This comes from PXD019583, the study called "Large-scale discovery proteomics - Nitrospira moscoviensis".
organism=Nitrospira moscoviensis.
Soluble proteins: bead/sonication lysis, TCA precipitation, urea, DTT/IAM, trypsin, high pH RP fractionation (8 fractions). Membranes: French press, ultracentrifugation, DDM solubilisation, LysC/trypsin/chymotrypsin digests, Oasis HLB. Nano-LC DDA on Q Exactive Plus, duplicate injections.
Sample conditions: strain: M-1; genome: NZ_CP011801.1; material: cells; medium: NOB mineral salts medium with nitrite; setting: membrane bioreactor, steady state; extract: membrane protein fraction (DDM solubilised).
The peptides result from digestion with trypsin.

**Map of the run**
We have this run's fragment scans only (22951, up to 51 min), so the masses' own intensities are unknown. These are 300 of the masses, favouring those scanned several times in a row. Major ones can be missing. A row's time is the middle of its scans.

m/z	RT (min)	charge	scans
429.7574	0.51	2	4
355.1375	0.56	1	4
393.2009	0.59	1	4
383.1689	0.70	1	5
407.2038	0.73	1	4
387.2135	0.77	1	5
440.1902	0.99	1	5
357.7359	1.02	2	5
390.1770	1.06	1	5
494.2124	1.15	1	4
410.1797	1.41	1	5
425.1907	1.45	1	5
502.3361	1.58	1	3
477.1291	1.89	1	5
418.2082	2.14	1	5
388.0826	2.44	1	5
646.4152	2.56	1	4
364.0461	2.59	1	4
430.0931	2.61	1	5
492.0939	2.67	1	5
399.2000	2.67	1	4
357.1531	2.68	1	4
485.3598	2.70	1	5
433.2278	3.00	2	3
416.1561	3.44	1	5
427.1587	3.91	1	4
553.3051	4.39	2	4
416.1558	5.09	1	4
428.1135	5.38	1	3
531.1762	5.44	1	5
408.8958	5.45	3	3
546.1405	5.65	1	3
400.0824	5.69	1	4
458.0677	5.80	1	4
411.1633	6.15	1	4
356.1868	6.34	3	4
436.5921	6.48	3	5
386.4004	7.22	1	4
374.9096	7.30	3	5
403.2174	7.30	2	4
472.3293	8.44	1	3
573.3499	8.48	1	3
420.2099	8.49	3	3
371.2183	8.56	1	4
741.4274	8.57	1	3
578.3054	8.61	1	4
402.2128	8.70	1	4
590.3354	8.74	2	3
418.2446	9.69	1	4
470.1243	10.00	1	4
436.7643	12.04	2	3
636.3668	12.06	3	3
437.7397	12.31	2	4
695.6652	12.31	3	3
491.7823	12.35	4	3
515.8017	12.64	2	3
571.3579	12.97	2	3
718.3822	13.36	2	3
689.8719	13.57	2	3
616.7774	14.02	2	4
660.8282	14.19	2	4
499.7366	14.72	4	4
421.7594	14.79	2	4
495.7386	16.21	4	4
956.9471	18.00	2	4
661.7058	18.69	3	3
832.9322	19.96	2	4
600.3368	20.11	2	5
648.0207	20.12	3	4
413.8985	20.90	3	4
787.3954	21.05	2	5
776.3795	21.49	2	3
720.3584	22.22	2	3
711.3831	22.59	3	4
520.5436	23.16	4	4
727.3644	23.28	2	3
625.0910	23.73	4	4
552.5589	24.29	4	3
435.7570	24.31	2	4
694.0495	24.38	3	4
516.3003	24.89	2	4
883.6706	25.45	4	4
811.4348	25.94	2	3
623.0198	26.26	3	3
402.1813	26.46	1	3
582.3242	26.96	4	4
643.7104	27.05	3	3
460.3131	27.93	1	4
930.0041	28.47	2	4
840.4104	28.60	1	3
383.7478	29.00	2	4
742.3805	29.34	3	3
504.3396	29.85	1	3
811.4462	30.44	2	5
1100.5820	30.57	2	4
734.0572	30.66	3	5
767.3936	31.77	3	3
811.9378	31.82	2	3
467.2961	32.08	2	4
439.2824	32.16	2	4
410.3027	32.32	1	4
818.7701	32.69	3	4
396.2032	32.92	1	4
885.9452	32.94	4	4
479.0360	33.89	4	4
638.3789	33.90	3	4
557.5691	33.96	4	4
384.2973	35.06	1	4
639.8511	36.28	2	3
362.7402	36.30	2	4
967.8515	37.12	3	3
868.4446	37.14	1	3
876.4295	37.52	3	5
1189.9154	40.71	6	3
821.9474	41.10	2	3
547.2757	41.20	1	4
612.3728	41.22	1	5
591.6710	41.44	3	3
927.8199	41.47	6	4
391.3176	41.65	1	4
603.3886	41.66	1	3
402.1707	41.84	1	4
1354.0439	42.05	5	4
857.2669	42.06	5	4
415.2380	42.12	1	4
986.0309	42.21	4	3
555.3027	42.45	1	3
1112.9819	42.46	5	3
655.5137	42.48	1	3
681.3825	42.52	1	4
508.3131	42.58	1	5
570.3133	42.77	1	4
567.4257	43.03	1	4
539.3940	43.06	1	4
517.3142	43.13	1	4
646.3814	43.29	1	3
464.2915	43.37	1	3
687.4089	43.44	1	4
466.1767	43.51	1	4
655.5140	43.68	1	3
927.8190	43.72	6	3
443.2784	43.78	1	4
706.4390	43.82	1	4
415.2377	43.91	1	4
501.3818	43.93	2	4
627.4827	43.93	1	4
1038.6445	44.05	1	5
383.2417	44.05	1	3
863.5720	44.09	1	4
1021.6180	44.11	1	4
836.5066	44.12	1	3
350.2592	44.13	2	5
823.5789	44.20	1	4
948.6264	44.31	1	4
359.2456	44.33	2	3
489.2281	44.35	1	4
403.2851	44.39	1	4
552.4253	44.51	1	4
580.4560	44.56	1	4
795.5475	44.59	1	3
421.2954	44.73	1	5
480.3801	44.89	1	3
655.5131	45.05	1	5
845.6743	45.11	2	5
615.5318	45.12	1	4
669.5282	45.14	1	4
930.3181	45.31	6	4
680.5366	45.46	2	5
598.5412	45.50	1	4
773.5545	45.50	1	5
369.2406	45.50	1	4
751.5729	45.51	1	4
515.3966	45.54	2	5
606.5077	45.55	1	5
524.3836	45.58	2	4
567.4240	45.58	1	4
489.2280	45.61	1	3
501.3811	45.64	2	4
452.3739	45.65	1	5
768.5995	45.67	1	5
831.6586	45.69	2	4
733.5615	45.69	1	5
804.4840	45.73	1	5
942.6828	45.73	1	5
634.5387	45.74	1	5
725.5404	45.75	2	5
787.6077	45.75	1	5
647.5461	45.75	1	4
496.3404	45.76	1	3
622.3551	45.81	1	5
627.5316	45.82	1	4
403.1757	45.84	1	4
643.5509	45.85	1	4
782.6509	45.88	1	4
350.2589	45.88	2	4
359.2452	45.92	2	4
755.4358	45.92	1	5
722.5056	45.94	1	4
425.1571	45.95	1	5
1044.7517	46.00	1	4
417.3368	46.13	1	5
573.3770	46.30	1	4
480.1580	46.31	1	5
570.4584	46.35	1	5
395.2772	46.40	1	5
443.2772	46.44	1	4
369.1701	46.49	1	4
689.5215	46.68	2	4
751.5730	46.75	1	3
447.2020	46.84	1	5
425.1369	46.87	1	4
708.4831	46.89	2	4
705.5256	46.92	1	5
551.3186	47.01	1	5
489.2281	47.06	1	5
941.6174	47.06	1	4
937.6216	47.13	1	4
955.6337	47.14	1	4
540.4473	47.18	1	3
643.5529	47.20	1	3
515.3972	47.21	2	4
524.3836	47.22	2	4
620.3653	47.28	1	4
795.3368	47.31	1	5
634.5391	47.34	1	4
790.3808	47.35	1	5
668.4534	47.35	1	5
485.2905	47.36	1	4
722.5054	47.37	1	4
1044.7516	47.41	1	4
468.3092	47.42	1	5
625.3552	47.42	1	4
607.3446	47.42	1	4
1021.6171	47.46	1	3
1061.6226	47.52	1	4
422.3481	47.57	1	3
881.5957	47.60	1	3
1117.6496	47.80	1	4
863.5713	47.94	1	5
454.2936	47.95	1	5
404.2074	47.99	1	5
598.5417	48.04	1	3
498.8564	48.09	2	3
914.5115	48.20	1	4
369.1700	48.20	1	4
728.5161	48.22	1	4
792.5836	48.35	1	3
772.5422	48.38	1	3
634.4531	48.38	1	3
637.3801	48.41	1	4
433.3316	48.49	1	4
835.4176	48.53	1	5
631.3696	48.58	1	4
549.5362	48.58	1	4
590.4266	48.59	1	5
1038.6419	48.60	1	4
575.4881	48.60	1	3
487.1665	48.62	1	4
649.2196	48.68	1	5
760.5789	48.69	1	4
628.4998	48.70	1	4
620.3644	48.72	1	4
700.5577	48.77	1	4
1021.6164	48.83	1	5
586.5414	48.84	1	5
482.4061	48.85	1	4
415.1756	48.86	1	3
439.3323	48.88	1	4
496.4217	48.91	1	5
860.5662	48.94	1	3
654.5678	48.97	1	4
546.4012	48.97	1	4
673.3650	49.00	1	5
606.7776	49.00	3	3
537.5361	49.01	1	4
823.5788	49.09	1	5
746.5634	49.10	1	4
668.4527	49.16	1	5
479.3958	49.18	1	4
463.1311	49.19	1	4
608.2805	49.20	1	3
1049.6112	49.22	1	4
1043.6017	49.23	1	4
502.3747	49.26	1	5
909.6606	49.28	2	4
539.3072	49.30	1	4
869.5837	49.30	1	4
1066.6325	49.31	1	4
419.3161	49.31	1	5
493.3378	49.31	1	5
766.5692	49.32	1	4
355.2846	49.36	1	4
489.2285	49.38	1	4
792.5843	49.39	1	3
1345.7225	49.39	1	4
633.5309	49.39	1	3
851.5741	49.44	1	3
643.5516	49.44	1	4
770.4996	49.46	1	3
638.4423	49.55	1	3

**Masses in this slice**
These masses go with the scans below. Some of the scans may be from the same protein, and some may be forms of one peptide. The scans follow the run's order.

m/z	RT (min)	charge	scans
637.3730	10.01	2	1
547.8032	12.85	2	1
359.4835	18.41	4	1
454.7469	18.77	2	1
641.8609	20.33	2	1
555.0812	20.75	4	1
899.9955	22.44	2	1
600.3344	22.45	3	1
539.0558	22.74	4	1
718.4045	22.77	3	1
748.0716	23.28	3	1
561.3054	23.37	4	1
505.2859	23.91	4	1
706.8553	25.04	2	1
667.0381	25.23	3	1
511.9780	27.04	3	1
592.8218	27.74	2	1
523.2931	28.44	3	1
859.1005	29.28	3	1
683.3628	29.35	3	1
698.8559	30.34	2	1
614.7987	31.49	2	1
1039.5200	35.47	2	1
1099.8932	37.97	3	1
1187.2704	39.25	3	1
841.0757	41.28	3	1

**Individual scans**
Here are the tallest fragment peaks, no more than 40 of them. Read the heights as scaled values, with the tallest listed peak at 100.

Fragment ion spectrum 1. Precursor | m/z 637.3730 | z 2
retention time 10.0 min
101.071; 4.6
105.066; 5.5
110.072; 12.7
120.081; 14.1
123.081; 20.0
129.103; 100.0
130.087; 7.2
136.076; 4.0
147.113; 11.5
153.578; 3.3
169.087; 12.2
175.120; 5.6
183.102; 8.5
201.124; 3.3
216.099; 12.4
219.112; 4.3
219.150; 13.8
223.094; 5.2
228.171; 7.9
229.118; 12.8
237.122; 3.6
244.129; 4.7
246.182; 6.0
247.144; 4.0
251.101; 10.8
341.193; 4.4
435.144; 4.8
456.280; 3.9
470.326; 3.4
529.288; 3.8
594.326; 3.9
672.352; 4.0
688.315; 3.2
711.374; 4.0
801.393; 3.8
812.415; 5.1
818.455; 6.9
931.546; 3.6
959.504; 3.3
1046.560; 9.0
First choice: VKDLSEDKIVK
Confidence: firm
Alternatives: none close
Annotation:
147.11	y1
246.18	y2
818.46	y7
931.55	y8
1046.56	y9
228.17	b2
456.28	b4
672.35	b6
129.10	y1-H2O
130.09	y1-NH3
470.33	y4-NH3

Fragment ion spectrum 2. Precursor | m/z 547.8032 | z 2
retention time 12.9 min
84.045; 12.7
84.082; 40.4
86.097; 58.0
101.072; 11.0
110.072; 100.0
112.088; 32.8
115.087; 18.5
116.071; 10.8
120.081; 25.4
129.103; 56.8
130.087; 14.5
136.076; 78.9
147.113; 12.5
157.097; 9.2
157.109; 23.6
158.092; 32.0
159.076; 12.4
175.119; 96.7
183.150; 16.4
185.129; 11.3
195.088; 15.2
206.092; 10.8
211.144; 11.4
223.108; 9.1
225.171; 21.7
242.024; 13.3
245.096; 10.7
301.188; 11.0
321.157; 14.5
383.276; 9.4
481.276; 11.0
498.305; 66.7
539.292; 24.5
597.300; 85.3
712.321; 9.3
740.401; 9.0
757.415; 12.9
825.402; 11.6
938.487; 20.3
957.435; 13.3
First choice: RLIDTGTYR
Confidence: firm
Alternatives: none close
Annotation:
175.12	y1
597.30	y5
712.32	y6
825.40	y7
938.49	y8
383.28	b3
498.31	b4
757.42	b7
157.11	y1-H2O
158.09	y1-NH3
321.16	y2-NH3
481.28	b4-NH3
740.40	b7-NH3
539.29	prec-NH3++
159.08	int TG
86.10	imm. L/I
112.09	imm. R-NH3
136.08	imm. Y

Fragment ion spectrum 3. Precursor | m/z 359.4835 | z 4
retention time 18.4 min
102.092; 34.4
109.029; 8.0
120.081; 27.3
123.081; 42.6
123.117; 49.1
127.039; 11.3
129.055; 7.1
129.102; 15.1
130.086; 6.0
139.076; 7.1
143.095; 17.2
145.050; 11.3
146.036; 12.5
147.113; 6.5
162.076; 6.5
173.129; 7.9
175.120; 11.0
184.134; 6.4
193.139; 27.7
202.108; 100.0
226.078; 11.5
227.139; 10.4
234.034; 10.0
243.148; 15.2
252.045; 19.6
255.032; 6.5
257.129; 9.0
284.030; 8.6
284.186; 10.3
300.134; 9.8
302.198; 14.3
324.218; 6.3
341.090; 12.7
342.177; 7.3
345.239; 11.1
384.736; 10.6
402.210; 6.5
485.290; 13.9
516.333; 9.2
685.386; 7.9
First choice: none found

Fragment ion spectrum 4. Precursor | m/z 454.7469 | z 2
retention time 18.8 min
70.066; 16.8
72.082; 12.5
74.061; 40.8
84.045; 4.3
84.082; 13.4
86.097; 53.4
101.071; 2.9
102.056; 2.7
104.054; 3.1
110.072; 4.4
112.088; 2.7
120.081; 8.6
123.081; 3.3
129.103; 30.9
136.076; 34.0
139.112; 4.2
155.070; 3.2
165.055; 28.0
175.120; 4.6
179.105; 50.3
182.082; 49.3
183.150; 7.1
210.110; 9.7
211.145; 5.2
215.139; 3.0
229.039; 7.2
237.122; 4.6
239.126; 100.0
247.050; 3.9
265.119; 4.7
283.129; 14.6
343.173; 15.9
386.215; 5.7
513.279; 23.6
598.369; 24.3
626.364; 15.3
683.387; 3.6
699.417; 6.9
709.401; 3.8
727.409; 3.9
First choice: RADIGLTY
Confidence: good
Alternatives: none close
Annotation:
182.08	y1
283.13	y2
343.17	b3
513.28	b5
626.36	b6
727.41	b7
265.12	y2-H2O
709.40	b7-H2O
598.37	a6
699.42	a7
74.06	imm. T
86.10	imm. L/I
112.09	imm. R-NH3
136.08	imm. Y

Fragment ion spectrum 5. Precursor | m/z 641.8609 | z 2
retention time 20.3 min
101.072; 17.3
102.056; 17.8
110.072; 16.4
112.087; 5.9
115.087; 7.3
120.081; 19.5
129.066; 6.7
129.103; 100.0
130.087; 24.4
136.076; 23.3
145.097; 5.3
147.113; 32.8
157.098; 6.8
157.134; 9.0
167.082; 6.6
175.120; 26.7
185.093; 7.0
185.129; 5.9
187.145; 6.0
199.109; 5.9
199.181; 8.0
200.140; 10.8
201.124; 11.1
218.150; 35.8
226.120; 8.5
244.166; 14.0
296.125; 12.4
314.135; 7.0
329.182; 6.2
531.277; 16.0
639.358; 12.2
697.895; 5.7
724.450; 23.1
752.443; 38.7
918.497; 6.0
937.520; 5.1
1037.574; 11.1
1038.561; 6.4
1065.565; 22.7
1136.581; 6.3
First choice: (fo)-RLQVGGLPSEAK
Confidence: speculative
Alternatives: none close
Annotation:
147.11	y1
218.15	y2
531.28	y5
639.36	b6
752.44	b7
1065.57	b10
129.10	y1-H2O
130.09	y1-NH3
200.14	y2-H2O
201.12	y2-NH3
329.18	y3-H2O
724.45	a7
1037.57	a10
296.13	int PSE-H2O
314.14	int PSE
101.07	imm. Q
102.06	imm. E
112.09	imm. R-NH3

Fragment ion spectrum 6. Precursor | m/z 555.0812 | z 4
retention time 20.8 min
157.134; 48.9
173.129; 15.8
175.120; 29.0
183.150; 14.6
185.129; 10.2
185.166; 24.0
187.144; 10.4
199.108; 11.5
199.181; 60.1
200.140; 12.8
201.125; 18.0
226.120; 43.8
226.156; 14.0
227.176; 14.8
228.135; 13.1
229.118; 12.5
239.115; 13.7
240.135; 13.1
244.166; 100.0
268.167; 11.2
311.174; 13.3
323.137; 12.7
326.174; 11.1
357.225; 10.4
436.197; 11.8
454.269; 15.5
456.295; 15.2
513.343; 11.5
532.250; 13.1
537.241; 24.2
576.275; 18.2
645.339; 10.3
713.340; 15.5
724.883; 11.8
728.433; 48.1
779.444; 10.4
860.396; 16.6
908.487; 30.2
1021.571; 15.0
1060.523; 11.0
First choice: LLSLRVPPEELNKPLDKQK
Confidence: tentative
Alternatives: none close
Annotation:
728.43	y6
227.18	b2
199.18	a2

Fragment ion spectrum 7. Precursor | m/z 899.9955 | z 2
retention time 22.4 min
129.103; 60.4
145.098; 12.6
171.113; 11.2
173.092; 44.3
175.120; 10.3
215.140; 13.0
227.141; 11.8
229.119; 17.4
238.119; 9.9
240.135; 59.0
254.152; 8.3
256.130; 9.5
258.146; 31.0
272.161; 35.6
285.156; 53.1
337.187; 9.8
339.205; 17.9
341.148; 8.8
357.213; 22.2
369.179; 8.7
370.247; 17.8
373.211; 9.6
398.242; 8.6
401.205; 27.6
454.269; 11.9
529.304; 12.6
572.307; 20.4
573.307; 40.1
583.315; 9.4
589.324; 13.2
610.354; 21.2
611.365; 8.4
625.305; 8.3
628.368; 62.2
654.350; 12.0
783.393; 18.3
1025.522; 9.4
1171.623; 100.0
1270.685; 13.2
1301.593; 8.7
First choice: TAVEKVPGTVVEAELEK
Confidence: good
Alternatives: none close
Annotation:
589.32	y5
1171.62	y11
1270.69	y12
173.09	b2
272.16	b3
401.21	b4
529.30	b5
628.37	b6
129.10	y1-H2O
258.15	y2-H2O
254.15	b3-H2O
610.35	b6-H2O
145.10	a2
373.21	a4
171.11	int AV
229.12	int VE
238.12	int PGT-H2O
256.13	int PGT
339.21	int VEK-H2O
357.21	int VEK
454.27	int EKVP

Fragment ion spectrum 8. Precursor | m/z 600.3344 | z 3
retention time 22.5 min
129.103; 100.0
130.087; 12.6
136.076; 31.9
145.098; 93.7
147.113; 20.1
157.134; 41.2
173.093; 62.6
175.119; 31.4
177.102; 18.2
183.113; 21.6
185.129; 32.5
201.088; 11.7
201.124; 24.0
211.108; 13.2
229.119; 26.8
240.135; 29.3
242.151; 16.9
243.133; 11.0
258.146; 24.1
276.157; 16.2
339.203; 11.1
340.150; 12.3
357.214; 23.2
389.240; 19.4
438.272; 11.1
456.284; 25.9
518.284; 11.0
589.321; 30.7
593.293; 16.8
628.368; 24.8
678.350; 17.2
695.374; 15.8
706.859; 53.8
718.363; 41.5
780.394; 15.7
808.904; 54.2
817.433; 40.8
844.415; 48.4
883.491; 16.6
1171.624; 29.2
Same neutral mass as scan 7, in a different charge state and at about the same time. Recurring here: scan 7's b2, b6, y5 and y11.
First choice: TAVEKVPGTVVEAELEK
Confidence: firm
Alternatives: none close
Annotation:
147.11	y1
276.16	y2
389.24	y3
518.28	y4
589.32	y5
718.36	y6
817.43	y7
1171.62	y11
173.09	b2
628.37	b6
883.49	b9
129.10	y1-H2O
130.09	y1-NH3
258.15	y2-H2O
145.10	a2
339.20	int VEK-H2O
357.21	int VEK
456.28	int VEKV

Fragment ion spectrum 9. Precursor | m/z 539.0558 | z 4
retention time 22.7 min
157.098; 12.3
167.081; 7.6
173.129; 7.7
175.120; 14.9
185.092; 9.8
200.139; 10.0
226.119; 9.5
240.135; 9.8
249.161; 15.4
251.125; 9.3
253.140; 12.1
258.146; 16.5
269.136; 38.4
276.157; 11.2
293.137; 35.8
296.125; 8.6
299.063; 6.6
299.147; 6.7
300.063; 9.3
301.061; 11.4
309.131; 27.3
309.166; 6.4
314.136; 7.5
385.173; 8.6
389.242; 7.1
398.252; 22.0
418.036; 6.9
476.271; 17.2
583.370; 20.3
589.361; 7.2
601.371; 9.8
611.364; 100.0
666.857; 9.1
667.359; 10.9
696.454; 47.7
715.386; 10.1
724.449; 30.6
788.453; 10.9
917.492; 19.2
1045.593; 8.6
First choice: RLQVGGLPSEAKEAQISLEK
Confidence: firm
Alternatives: none close
Annotation:
276.16	y2
389.24	y3
476.27	y4
589.36	y5
788.45	y7
917.49	y8
1045.59	y9
666.86	y12++
715.39	y13++
398.25	b3
249.16	b4++
611.36	b6
724.45	b7
258.15	y2-H2O
583.37	a6
696.45	a7
157.10	int VG
167.08	int PS-H2O
185.09	int PS
200.14	int AK
296.13	int PSE-H2O
314.14	int PSE
385.17	int PSEA
667.36	y12++ M+1

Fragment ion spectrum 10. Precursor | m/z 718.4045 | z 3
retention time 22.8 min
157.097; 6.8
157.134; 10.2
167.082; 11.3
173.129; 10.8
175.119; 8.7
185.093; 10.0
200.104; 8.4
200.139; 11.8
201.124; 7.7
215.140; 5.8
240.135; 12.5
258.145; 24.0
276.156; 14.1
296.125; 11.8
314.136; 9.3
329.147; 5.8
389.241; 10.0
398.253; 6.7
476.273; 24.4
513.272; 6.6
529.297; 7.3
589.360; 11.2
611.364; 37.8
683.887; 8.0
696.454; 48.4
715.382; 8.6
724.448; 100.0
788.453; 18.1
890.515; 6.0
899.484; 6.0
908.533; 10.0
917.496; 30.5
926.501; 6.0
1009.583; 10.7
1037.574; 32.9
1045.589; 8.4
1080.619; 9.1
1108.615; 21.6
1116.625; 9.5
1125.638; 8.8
The same neutral mass as scan 9, in a different charge state and at about the same time. Shared peaks include that scan's y2, y3, y4, y5, y7, y8, y9 and y13++.
First choice: RLQVGGLPSEAKEAQISLEK
Confidence: firm
Alternatives: none close
Annotation:
276.16	y2
389.24	y3
476.27	y4
589.36	y5
788.45	y7
917.50	y8
1045.59	y9
1116.63	y10
715.38	y13++
398.25	b3
611.36	b6
724.45	b7
908.53	b9
1037.57	b10
1108.62	b11
258.15	y2-H2O
899.48	y8-H2O
890.52	b9-H2O
696.45	a7
1009.58	a10
1080.62	a11
157.10	int VG
167.08	int PS-H2O
173.13	int IS-CO
185.09	int PS
200.10	int AQ
200.14	int AK
201.12	int IS
296.13	int PSE-H2O
314.14	int PSE
329.15	int EAQ
513.27	int PSEAK

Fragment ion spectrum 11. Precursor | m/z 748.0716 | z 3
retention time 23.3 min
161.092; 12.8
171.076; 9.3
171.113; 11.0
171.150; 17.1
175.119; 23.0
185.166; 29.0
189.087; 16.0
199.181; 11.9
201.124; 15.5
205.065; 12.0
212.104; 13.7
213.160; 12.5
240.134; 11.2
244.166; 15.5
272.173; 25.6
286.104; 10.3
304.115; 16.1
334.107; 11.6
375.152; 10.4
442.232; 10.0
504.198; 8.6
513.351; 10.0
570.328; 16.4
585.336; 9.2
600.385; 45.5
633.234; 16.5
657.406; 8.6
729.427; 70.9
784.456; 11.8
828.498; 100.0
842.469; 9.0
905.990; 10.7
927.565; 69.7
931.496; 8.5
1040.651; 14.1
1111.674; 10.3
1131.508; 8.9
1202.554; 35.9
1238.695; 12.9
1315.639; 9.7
First choice: STDAEEKPTTAAIVVESLRPK
Confidence: firm
Alternatives: none close
Annotation:
244.17	y2
513.35	y4
600.39	y5
729.43	y6
828.50	y7
927.57	y8
1040.65	y9
1111.67	y10
189.09	b2
304.12	b3
375.15	b4
504.20	b5
633.23	b6
1131.51	b11
1202.55	b12
1315.64	b13
171.08	b2-H2O
286.10	b3-H2O
161.09	a2
185.17	int IV-CO
201.12	int SL
213.16	int IV
442.23	int PTTAA

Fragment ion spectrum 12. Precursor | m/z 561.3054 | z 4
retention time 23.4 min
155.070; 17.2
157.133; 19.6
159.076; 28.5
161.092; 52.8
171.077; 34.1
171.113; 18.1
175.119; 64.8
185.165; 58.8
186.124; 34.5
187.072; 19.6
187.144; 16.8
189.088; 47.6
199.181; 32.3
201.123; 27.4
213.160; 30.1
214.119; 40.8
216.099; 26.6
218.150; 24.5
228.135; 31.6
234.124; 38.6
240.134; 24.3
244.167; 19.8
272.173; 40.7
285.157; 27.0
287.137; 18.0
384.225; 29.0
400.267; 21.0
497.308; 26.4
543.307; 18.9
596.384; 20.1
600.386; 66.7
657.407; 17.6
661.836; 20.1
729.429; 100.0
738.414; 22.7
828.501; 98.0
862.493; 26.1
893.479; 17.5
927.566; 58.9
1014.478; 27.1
The same neutral mass as scan 11, in a different charge state and at about the same time. Shared peaks include scan 11's b2, y2, y5, y6, y7 and y8.
First choice: STDAEEKPTTAAIVVESLRPK
Confidence: good
Alternatives: none close
Annotation:
244.17	y2
400.27	y3
600.39	y5
729.43	y6
828.50	y7
927.57	y8
189.09	b2
171.08	b2-H2O
161.09	a2

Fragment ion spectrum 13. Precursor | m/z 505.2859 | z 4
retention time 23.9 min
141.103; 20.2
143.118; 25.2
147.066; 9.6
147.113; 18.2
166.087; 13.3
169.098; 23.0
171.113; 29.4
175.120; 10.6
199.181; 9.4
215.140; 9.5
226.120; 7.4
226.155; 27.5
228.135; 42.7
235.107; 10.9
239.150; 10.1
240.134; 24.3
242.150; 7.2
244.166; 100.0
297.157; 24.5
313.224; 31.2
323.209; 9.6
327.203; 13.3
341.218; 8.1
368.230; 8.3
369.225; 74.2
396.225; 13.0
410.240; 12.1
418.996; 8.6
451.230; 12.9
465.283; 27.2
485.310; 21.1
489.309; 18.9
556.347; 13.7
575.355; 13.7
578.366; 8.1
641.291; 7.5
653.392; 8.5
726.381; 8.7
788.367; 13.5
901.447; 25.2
First choice: YGYKEFLPKPAAPAGAIPK
Confidence: good
Alternatives: none close
Annotation:
147.11	y1
244.17	y2
485.31	y5
556.35	y6
653.39	y7
327.20	y7++
641.29	b5
788.37	b6
901.45	b7
451.23	b7++
226.16	y2-H2O
226.12	int PAG
240.13	int PAA
242.15	int GAI
297.16	int APAG
323.21	int PKP
368.23	int KPAA
410.24	int PAGAI
465.28	int PKPAA

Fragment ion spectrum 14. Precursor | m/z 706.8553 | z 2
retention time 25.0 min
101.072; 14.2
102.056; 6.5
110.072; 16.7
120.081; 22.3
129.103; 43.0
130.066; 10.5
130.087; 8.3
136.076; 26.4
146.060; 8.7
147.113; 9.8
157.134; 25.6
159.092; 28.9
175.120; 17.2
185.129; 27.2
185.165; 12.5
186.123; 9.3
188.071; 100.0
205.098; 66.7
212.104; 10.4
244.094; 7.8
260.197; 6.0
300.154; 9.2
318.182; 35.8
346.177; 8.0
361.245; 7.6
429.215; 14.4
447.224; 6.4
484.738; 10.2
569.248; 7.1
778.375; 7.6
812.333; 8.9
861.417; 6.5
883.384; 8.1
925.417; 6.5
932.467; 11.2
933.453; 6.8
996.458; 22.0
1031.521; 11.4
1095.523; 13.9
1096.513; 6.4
First choice: IADQVNHM(ox)AVLW
Confidence: firm
Alternatives: none close
Annotation:
205.10	y1
318.18	y2
185.13	b2
300.15	b3
778.38	b7
925.42	b8
996.46	b9
1095.52	b10
484.74	y8-NH3++
1096.51	y9-NH3
861.42	b8-CH4SO
1031.52	b10-CH4SO
157.13	a2
244.09	int DQ
101.07	imm. Q
110.07	imm. H
159.09	imm. W

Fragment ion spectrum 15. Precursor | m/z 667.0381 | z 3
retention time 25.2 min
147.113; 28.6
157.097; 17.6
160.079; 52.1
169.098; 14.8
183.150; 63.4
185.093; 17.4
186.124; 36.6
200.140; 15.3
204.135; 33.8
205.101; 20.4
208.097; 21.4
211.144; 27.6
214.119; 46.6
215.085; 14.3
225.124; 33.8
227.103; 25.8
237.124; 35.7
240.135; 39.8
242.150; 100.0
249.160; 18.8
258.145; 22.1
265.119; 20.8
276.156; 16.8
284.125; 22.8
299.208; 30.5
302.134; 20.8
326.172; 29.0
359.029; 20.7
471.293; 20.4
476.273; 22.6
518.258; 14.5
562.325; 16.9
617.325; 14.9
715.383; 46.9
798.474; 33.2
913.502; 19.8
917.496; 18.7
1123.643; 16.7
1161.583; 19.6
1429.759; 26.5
First choice: LQVGGLPSEAKEAQISLEK picked at isotope +2
Confidence: good
Alternatives: none close
Annotation:
147.11	y1
276.16	y2
476.27	y4
917.50	y8
1429.76	y13
715.38	y13++
242.15	b2
258.15	y2-H2O
225.12	b2-NH3
214.12	int VGG

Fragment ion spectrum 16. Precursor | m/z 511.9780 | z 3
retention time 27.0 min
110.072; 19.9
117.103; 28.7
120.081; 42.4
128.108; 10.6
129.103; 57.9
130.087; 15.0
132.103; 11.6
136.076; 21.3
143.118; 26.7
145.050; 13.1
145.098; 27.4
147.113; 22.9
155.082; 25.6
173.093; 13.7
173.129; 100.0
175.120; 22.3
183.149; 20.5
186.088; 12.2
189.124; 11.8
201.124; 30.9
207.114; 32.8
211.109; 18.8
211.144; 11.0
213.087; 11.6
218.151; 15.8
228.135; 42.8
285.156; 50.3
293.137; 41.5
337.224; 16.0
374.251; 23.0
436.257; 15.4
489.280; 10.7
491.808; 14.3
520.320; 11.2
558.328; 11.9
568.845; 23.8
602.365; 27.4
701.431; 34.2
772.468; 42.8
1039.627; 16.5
First choice: VQGIPGPLAVLDKAR
Confidence: firm
Alternatives: none close
Annotation:
175.12	y1
374.25	y3
489.28	y4
602.37	y5
701.43	y6
772.47	y7
491.81	y9++
1039.63	y10
520.32	y10++
568.85	y11++
228.14	b2
285.16	b3
211.11	b2-NH3
436.26	int PGPLA

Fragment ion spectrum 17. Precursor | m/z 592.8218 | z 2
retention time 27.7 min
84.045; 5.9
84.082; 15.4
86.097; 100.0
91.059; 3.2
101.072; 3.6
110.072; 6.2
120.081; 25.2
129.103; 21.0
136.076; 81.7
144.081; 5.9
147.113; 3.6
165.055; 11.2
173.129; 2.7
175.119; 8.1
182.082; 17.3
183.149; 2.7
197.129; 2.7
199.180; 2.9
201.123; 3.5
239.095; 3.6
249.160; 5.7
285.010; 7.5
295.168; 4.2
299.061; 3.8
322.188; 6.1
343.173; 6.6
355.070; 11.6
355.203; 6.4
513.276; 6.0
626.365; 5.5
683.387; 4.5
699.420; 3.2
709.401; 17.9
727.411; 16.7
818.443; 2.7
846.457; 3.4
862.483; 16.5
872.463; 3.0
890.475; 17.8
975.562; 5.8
Compared with scan 4, this peptide measures about 276.15 Da heavier. The peaks in common include scan 4's b3, b5, b6, b7 and y1.
First choice: RADIGLTYIY
Confidence: firm
Alternatives: none close
Annotation:
182.08	y1
295.17	y2
343.17	b3
513.28	b5
626.37	b6
727.41	b7
890.48	b8
709.40	b7-H2O
355.20	b7-H2O++
872.46	b8-H2O
699.42	a7
862.48	a8
86.10	imm. L/I
136.08	imm. Y

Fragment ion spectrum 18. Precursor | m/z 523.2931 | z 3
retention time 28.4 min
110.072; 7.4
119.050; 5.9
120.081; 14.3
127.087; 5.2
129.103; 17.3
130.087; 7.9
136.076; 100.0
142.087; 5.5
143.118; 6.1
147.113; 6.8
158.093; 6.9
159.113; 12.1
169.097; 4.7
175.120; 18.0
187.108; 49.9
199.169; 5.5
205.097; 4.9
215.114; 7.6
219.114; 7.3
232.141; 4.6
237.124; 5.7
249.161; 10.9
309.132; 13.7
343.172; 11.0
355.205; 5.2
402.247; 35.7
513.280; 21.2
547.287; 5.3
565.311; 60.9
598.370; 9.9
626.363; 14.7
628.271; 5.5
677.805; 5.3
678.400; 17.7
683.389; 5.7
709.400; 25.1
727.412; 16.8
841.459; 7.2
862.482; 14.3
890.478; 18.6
Compared with scan 17, the neutral mass is about 383.23 Da heavier. Recurring here: that scan's b3, b5, b6, b7 and b8. Shifted by that mass: scan 17's y1 to 565.31 (y5 here), y2 to 678.40 (y6 here).
First choice: RADIGLTYIYGIGR
Confidence: firm
Alternatives: none close
Annotation:
175.12	y1
232.14	y2
402.25	y4
565.31	y5
678.40	y6
841.46	y7
343.17	b3
513.28	b5
626.36	b6
727.41	b7
890.48	b8
158.09	y1-NH3
215.11	y2-NH3
709.40	b7-H2O
355.21	b7-H2O++
598.37	a6
862.48	a8
136.08	imm. Y

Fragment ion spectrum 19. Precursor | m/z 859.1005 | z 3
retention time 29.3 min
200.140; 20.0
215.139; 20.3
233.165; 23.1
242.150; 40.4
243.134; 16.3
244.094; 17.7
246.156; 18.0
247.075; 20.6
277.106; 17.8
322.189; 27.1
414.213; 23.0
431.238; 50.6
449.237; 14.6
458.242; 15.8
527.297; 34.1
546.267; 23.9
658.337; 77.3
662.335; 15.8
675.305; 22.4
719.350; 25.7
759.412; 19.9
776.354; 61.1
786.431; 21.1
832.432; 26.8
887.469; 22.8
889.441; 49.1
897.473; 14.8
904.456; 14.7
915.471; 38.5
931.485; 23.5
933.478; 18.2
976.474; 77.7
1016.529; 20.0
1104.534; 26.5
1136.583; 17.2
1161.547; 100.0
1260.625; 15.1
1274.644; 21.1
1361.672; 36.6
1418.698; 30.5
First choice: RQEIMKEIEGSLGQSLTEDQQR
Confidence: firm
Alternatives: none close
Annotation:
431.24	y3
546.27	y4
675.31	y5
776.35	y6
889.44	y7
976.47	y8
1104.53	y9
1161.55	y10
1274.64	y11
1361.67	y12
1418.70	y13
414.21	b3
527.30	b4
658.34	b5
786.43	b6
915.47	b7
458.24	b7++
897.47	b7-H2O
449.24	b7-H2O++
215.14	int LT
243.13	int EI
244.09	int DQ

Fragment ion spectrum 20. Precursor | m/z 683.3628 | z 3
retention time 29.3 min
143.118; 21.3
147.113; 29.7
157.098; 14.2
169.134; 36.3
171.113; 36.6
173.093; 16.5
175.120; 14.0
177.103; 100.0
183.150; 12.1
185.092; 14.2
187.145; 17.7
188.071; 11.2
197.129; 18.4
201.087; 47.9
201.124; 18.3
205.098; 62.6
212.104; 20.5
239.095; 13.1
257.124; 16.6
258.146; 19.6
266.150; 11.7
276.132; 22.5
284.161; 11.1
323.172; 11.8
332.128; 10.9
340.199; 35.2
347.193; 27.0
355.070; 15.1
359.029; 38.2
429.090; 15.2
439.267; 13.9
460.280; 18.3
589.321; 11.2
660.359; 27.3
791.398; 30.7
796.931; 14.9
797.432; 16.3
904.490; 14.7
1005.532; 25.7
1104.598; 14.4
First choice: GFAEVTPNKVTIMAEIAEK
Confidence: firm
Alternatives: none close
Annotation:
147.11	y1
347.19	y3
460.28	y4
589.32	y5
660.36	y6
791.40	y7
904.49	y8
1005.53	y9
1104.60	y10
205.10	b2
276.13	b3
258.15	y2-H2O
177.10	a2
173.09	int AE-CO
201.09	int AE
201.12	int VT
212.10	int PN
332.13	int MAE
340.20	int PNK
439.27	int PNKV

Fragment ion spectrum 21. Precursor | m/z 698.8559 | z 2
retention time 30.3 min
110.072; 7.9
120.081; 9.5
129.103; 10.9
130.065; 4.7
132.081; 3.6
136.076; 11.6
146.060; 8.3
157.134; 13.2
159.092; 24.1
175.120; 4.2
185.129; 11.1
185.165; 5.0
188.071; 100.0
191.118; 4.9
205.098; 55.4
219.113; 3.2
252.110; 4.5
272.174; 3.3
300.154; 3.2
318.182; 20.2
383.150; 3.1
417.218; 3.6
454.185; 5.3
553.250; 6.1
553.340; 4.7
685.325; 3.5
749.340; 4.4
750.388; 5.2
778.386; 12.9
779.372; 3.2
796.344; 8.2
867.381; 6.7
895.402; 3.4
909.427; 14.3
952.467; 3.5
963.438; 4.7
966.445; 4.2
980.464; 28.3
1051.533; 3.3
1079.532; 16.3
Against scan 14, the neutral mass is about 16.00 Da lighter. The peaks in common include that scan's b2, b3, b7, y1 and y2. Moved by the same mass: scan 14's b8 to 909.43, b9 to 980.46, b10 to 1079.53.
First choice: IADQVNHMAVLW
Confidence: firm
Alternatives: none close
Annotation:
205.10	y1
318.18	y2
185.13	b2
300.15	b3
778.39	b7
909.43	b8
980.46	b9
1079.53	b10
952.47	y8-NH3
963.44	b9-NH3
157.13	a2
750.39	a7
1051.53	a10
252.11	int NH
383.15	int NHM
454.19	int NHMA
110.07	imm. H
159.09	imm. W

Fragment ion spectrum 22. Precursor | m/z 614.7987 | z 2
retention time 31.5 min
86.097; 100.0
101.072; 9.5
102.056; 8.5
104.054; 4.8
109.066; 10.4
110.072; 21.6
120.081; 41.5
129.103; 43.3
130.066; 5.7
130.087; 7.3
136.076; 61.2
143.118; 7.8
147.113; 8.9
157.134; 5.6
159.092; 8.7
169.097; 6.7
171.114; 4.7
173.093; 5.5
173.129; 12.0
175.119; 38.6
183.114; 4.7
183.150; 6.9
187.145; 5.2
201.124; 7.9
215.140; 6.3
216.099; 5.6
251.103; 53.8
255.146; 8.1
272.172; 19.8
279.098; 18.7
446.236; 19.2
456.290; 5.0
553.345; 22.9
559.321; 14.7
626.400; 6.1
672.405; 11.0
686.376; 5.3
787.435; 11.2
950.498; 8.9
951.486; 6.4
First choice: DYYDILGVDR
Confidence: firm
Alternatives: none close
Annotation:
175.12	y1
446.24	y4
559.32	y5
672.41	y6
787.44	y7
950.50	y8
279.10	b2
251.10	a2
143.12	int LG-CO
171.11	int LG
86.10	imm. L/I
136.08	imm. Y

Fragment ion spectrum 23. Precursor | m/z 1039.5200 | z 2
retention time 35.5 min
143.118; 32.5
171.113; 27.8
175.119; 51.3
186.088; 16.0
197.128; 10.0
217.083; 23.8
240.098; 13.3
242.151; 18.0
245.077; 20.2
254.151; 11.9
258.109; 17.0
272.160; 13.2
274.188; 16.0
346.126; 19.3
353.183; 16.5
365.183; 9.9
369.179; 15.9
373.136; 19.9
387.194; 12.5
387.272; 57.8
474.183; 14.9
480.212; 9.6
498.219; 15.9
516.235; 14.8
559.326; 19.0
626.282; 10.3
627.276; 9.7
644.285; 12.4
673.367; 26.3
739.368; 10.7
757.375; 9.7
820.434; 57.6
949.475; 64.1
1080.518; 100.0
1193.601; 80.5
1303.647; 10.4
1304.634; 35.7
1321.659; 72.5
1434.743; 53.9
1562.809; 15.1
First choice: GLTDEQLQLMEFNGDIVR
Confidence: firm
Alternatives: none close
Annotation:
175.12	y1
274.19	y2
387.27	y3
559.33	y5
673.37	y6
820.43	y7
949.48	y8
1080.52	y9
1193.60	y10
1321.66	y11
1434.74	y12
1562.81	y13
171.11	b2
272.16	b3
516.24	b5
644.29	b6
757.38	b7
1303.65	y11-H2O
1304.63	y11-NH3
254.15	b3-H2O
369.18	b4-H2O
498.22	b5-H2O
626.28	b6-H2O
739.37	b7-H2O
143.12	a2
217.08	int TD
240.10	int EQ-H2O
242.15	int QL
245.08	int DE
258.11	int EQ
346.13	int TDE
373.14	int DEQ
474.18	int TDEQ

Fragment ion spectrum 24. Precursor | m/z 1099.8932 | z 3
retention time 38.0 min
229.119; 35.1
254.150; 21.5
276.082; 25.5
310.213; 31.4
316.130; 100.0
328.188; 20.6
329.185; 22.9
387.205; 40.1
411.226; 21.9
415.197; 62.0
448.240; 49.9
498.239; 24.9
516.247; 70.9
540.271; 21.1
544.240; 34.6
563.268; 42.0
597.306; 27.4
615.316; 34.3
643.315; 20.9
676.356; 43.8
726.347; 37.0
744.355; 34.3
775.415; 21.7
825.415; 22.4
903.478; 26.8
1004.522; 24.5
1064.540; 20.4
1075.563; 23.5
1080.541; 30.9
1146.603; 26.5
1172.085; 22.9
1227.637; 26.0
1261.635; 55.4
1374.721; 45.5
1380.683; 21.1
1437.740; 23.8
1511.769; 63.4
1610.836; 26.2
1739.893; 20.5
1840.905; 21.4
First choice: TVWEVEVLGTDGAVTEVHIDAATGAVIDTEAK picked at isotope +1
Confidence: firm
Alternatives: none close
Annotation:
448.24	y4
563.27	y5
676.36	y6
775.42	y7
903.48	y9
1004.52	y10
1075.56	y11
1146.60	y12
1261.64	y13
1374.72	y14
1511.77	y15
1610.84	y16
1739.89	y17
1840.91	y18
1227.64	y25++
387.21	b3
516.25	b4
615.32	b5
744.36	b6
329.19	y3-H2O
498.24	b4-H2O
597.31	b5-H2O
726.35	b6-H2O
825.42	b7-H2O
229.12	int EV
316.13	int WE
328.19	int VEV
415.20	int VWE
544.24	int WEVE

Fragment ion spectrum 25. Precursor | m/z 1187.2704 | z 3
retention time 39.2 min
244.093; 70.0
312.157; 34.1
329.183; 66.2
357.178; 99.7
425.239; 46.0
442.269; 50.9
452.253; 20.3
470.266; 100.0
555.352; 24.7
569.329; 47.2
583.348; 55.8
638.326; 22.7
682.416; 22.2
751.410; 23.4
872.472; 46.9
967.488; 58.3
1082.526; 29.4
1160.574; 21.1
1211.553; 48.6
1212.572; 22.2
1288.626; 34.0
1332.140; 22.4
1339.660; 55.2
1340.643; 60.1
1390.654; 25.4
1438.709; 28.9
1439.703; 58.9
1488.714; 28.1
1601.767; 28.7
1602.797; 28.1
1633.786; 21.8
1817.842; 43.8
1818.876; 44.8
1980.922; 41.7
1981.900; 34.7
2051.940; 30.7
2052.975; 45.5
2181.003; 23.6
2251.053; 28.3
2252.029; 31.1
First choice: AGDILLVVDSPDIAQAYSEYVKEDSELQYATR picked at isotope +1
Confidence: good
Alternatives: none close
Annotation:
638.33	y5
751.41	y6
967.49	y8
1082.53	y9
1211.55	y10
1339.66	y11
1438.71	y12
1601.77	y13
1817.84	y15
1980.92	y16
2051.94	y17
2251.05	y19
1288.63	y22++
1332.14	y23++
1488.71	y26++
244.09	b3
357.18	b4
470.27	b5
583.35	b6
682.42	b7
452.25	b5-H2O
1633.79	b30-NH3++
329.18	a4
442.27	a5
555.35	a6
1439.70	y12 M+1

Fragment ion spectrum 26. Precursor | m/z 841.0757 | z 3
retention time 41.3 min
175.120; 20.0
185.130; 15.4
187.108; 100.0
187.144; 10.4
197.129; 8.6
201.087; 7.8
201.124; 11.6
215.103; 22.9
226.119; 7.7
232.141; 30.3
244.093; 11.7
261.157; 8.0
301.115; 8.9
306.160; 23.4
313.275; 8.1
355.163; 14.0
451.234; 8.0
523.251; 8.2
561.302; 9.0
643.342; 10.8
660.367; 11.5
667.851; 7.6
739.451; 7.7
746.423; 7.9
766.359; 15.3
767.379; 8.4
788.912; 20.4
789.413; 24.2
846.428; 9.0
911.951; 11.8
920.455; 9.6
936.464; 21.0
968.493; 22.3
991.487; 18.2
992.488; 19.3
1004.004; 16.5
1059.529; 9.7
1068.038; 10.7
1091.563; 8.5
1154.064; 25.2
First choice: DVGDQALMDLERELGISLMEMR
Confidence: firm
Alternatives: none close
Annotation:
175.12	y1
306.16	y2
766.36	y6
936.46	y8
667.85	y11++
788.91	y13++
846.43	y14++
911.95	y15++
968.49	y16++
1004.00	y17++
1068.04	y18++
1154.06	y20++
215.10	b2
1059.53	y18-NH3++
187.11	a2
185.13	int AL
201.12	int IS
244.09	int DQ
301.12	int GDQ
789.41	y13++ M+1

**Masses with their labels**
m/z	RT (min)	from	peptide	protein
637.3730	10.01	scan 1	VKDLSEDKIVK	rpsM
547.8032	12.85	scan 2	RLIDTGTYR	rpsM
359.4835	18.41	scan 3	unknown	-
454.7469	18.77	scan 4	RADIGLTY	rpsM
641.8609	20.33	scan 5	(fo)-RLQVGGLPSEAK (only a guess)	atpC, if the peptide is right
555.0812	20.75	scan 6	LLSLRVPPEELNKPLDKQK (uncertain)	Putative Acriflavine resistance protein A (A0A0K2GCZ0), if the peptide is right
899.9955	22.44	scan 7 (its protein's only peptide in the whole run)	TAVEKVPGTVVEAELEK	PepSY domain-containing protein (A0A0K2GGR9) (rests on one peptide)
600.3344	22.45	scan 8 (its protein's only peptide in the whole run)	TAVEKVPGTVVEAELEK	PepSY domain-containing protein (A0A0K2GGR9) (rests on one peptide)
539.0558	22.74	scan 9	RLQVGGLPSEAKEAQISLEK	atpC
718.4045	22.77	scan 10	RLQVGGLPSEAKEAQISLEK	atpC
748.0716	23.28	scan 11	STDAEEKPTTAAIVVESLRPK	dksA
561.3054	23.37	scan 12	STDAEEKPTTAAIVVESLRPK	dksA
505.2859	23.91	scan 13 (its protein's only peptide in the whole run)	YGYKEFLPKPAAPAGAIPK	forB (rests on one peptide)
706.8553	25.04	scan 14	IADQVNHM(ox)AVLW	atpC
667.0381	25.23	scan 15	LQVGGLPSEAKEAQISLEK picked at isotope +2	atpC
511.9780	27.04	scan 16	VQGIPGPLAVLDKAR	nrtB
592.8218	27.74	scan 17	RADIGLTYIY	rpsM
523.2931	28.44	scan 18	RADIGLTYIYGIGR	rpsM
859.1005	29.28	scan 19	RQEIMKEIEGSLGQSLTEDQQR	dksA
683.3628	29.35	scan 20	GFAEVTPNKVTIMAEIAEK	atpC
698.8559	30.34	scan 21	IADQVNHMAVLW	atpC
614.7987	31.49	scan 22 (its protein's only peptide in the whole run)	DYYDILGVDR	dnaJ (rests on one peptide)
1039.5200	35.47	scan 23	GLTDEQLQLMEFNGDIVR	nrtB
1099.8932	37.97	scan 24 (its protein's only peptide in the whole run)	TVWEVEVLGTDGAVTEVHIDAATGAVIDTEAK picked at isotope +1	PepSY domain-containing protein (A0A0K2GGR9) (rests on one peptide)
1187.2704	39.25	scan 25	AGDILLVVDSPDIAQAYSEYVKEDSELQYATR picked at isotope +1	Putative Acriflavine resistance protein A (A0A0K2GCZ0)
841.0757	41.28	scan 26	DVGDQALMDLERELGISLMEMR	dksA

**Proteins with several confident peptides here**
- Scans 1, 2, 4, 17 and 18: 5 peptides of Small ribosomal subunit protein uS13 (rpsM, A0A0K2G9N0). These scans cover residues 14-27, 45-55 and 80-88 of its 130 residues.
- Scans 7, 8 and 24: 2 peptides of PepSY domain-containing protein (NITMOv2_3764, A0A0K2GGR9). These scans cover residues 51-67 and 72-103 of its 117 residues.
- Scans 9, 10, 14, 15, 20 and 21: 4 peptides of ATP synthase epsilon chain (atpC, A0A0K2G708). These scans cover residues 55-85 and 104-123 of its 141 residues. Scan 5 may belong here too.
- Scans 11, 12, 19 and 26: 3 peptides of DnaK suppressor protein (Modular protein) (dksA, A0A0K2G9N8). These scans cover residues 27-47, 71-92 and 99-120 of its 183 residues.
- Scans 16 and 23: 2 peptides of Nitrate ABC transporter, integral membrane subunit (Modular protein) (nrtB, A0A0K2G9T2). These scans cover residues 67-84 and 99-113 of its 325 residues.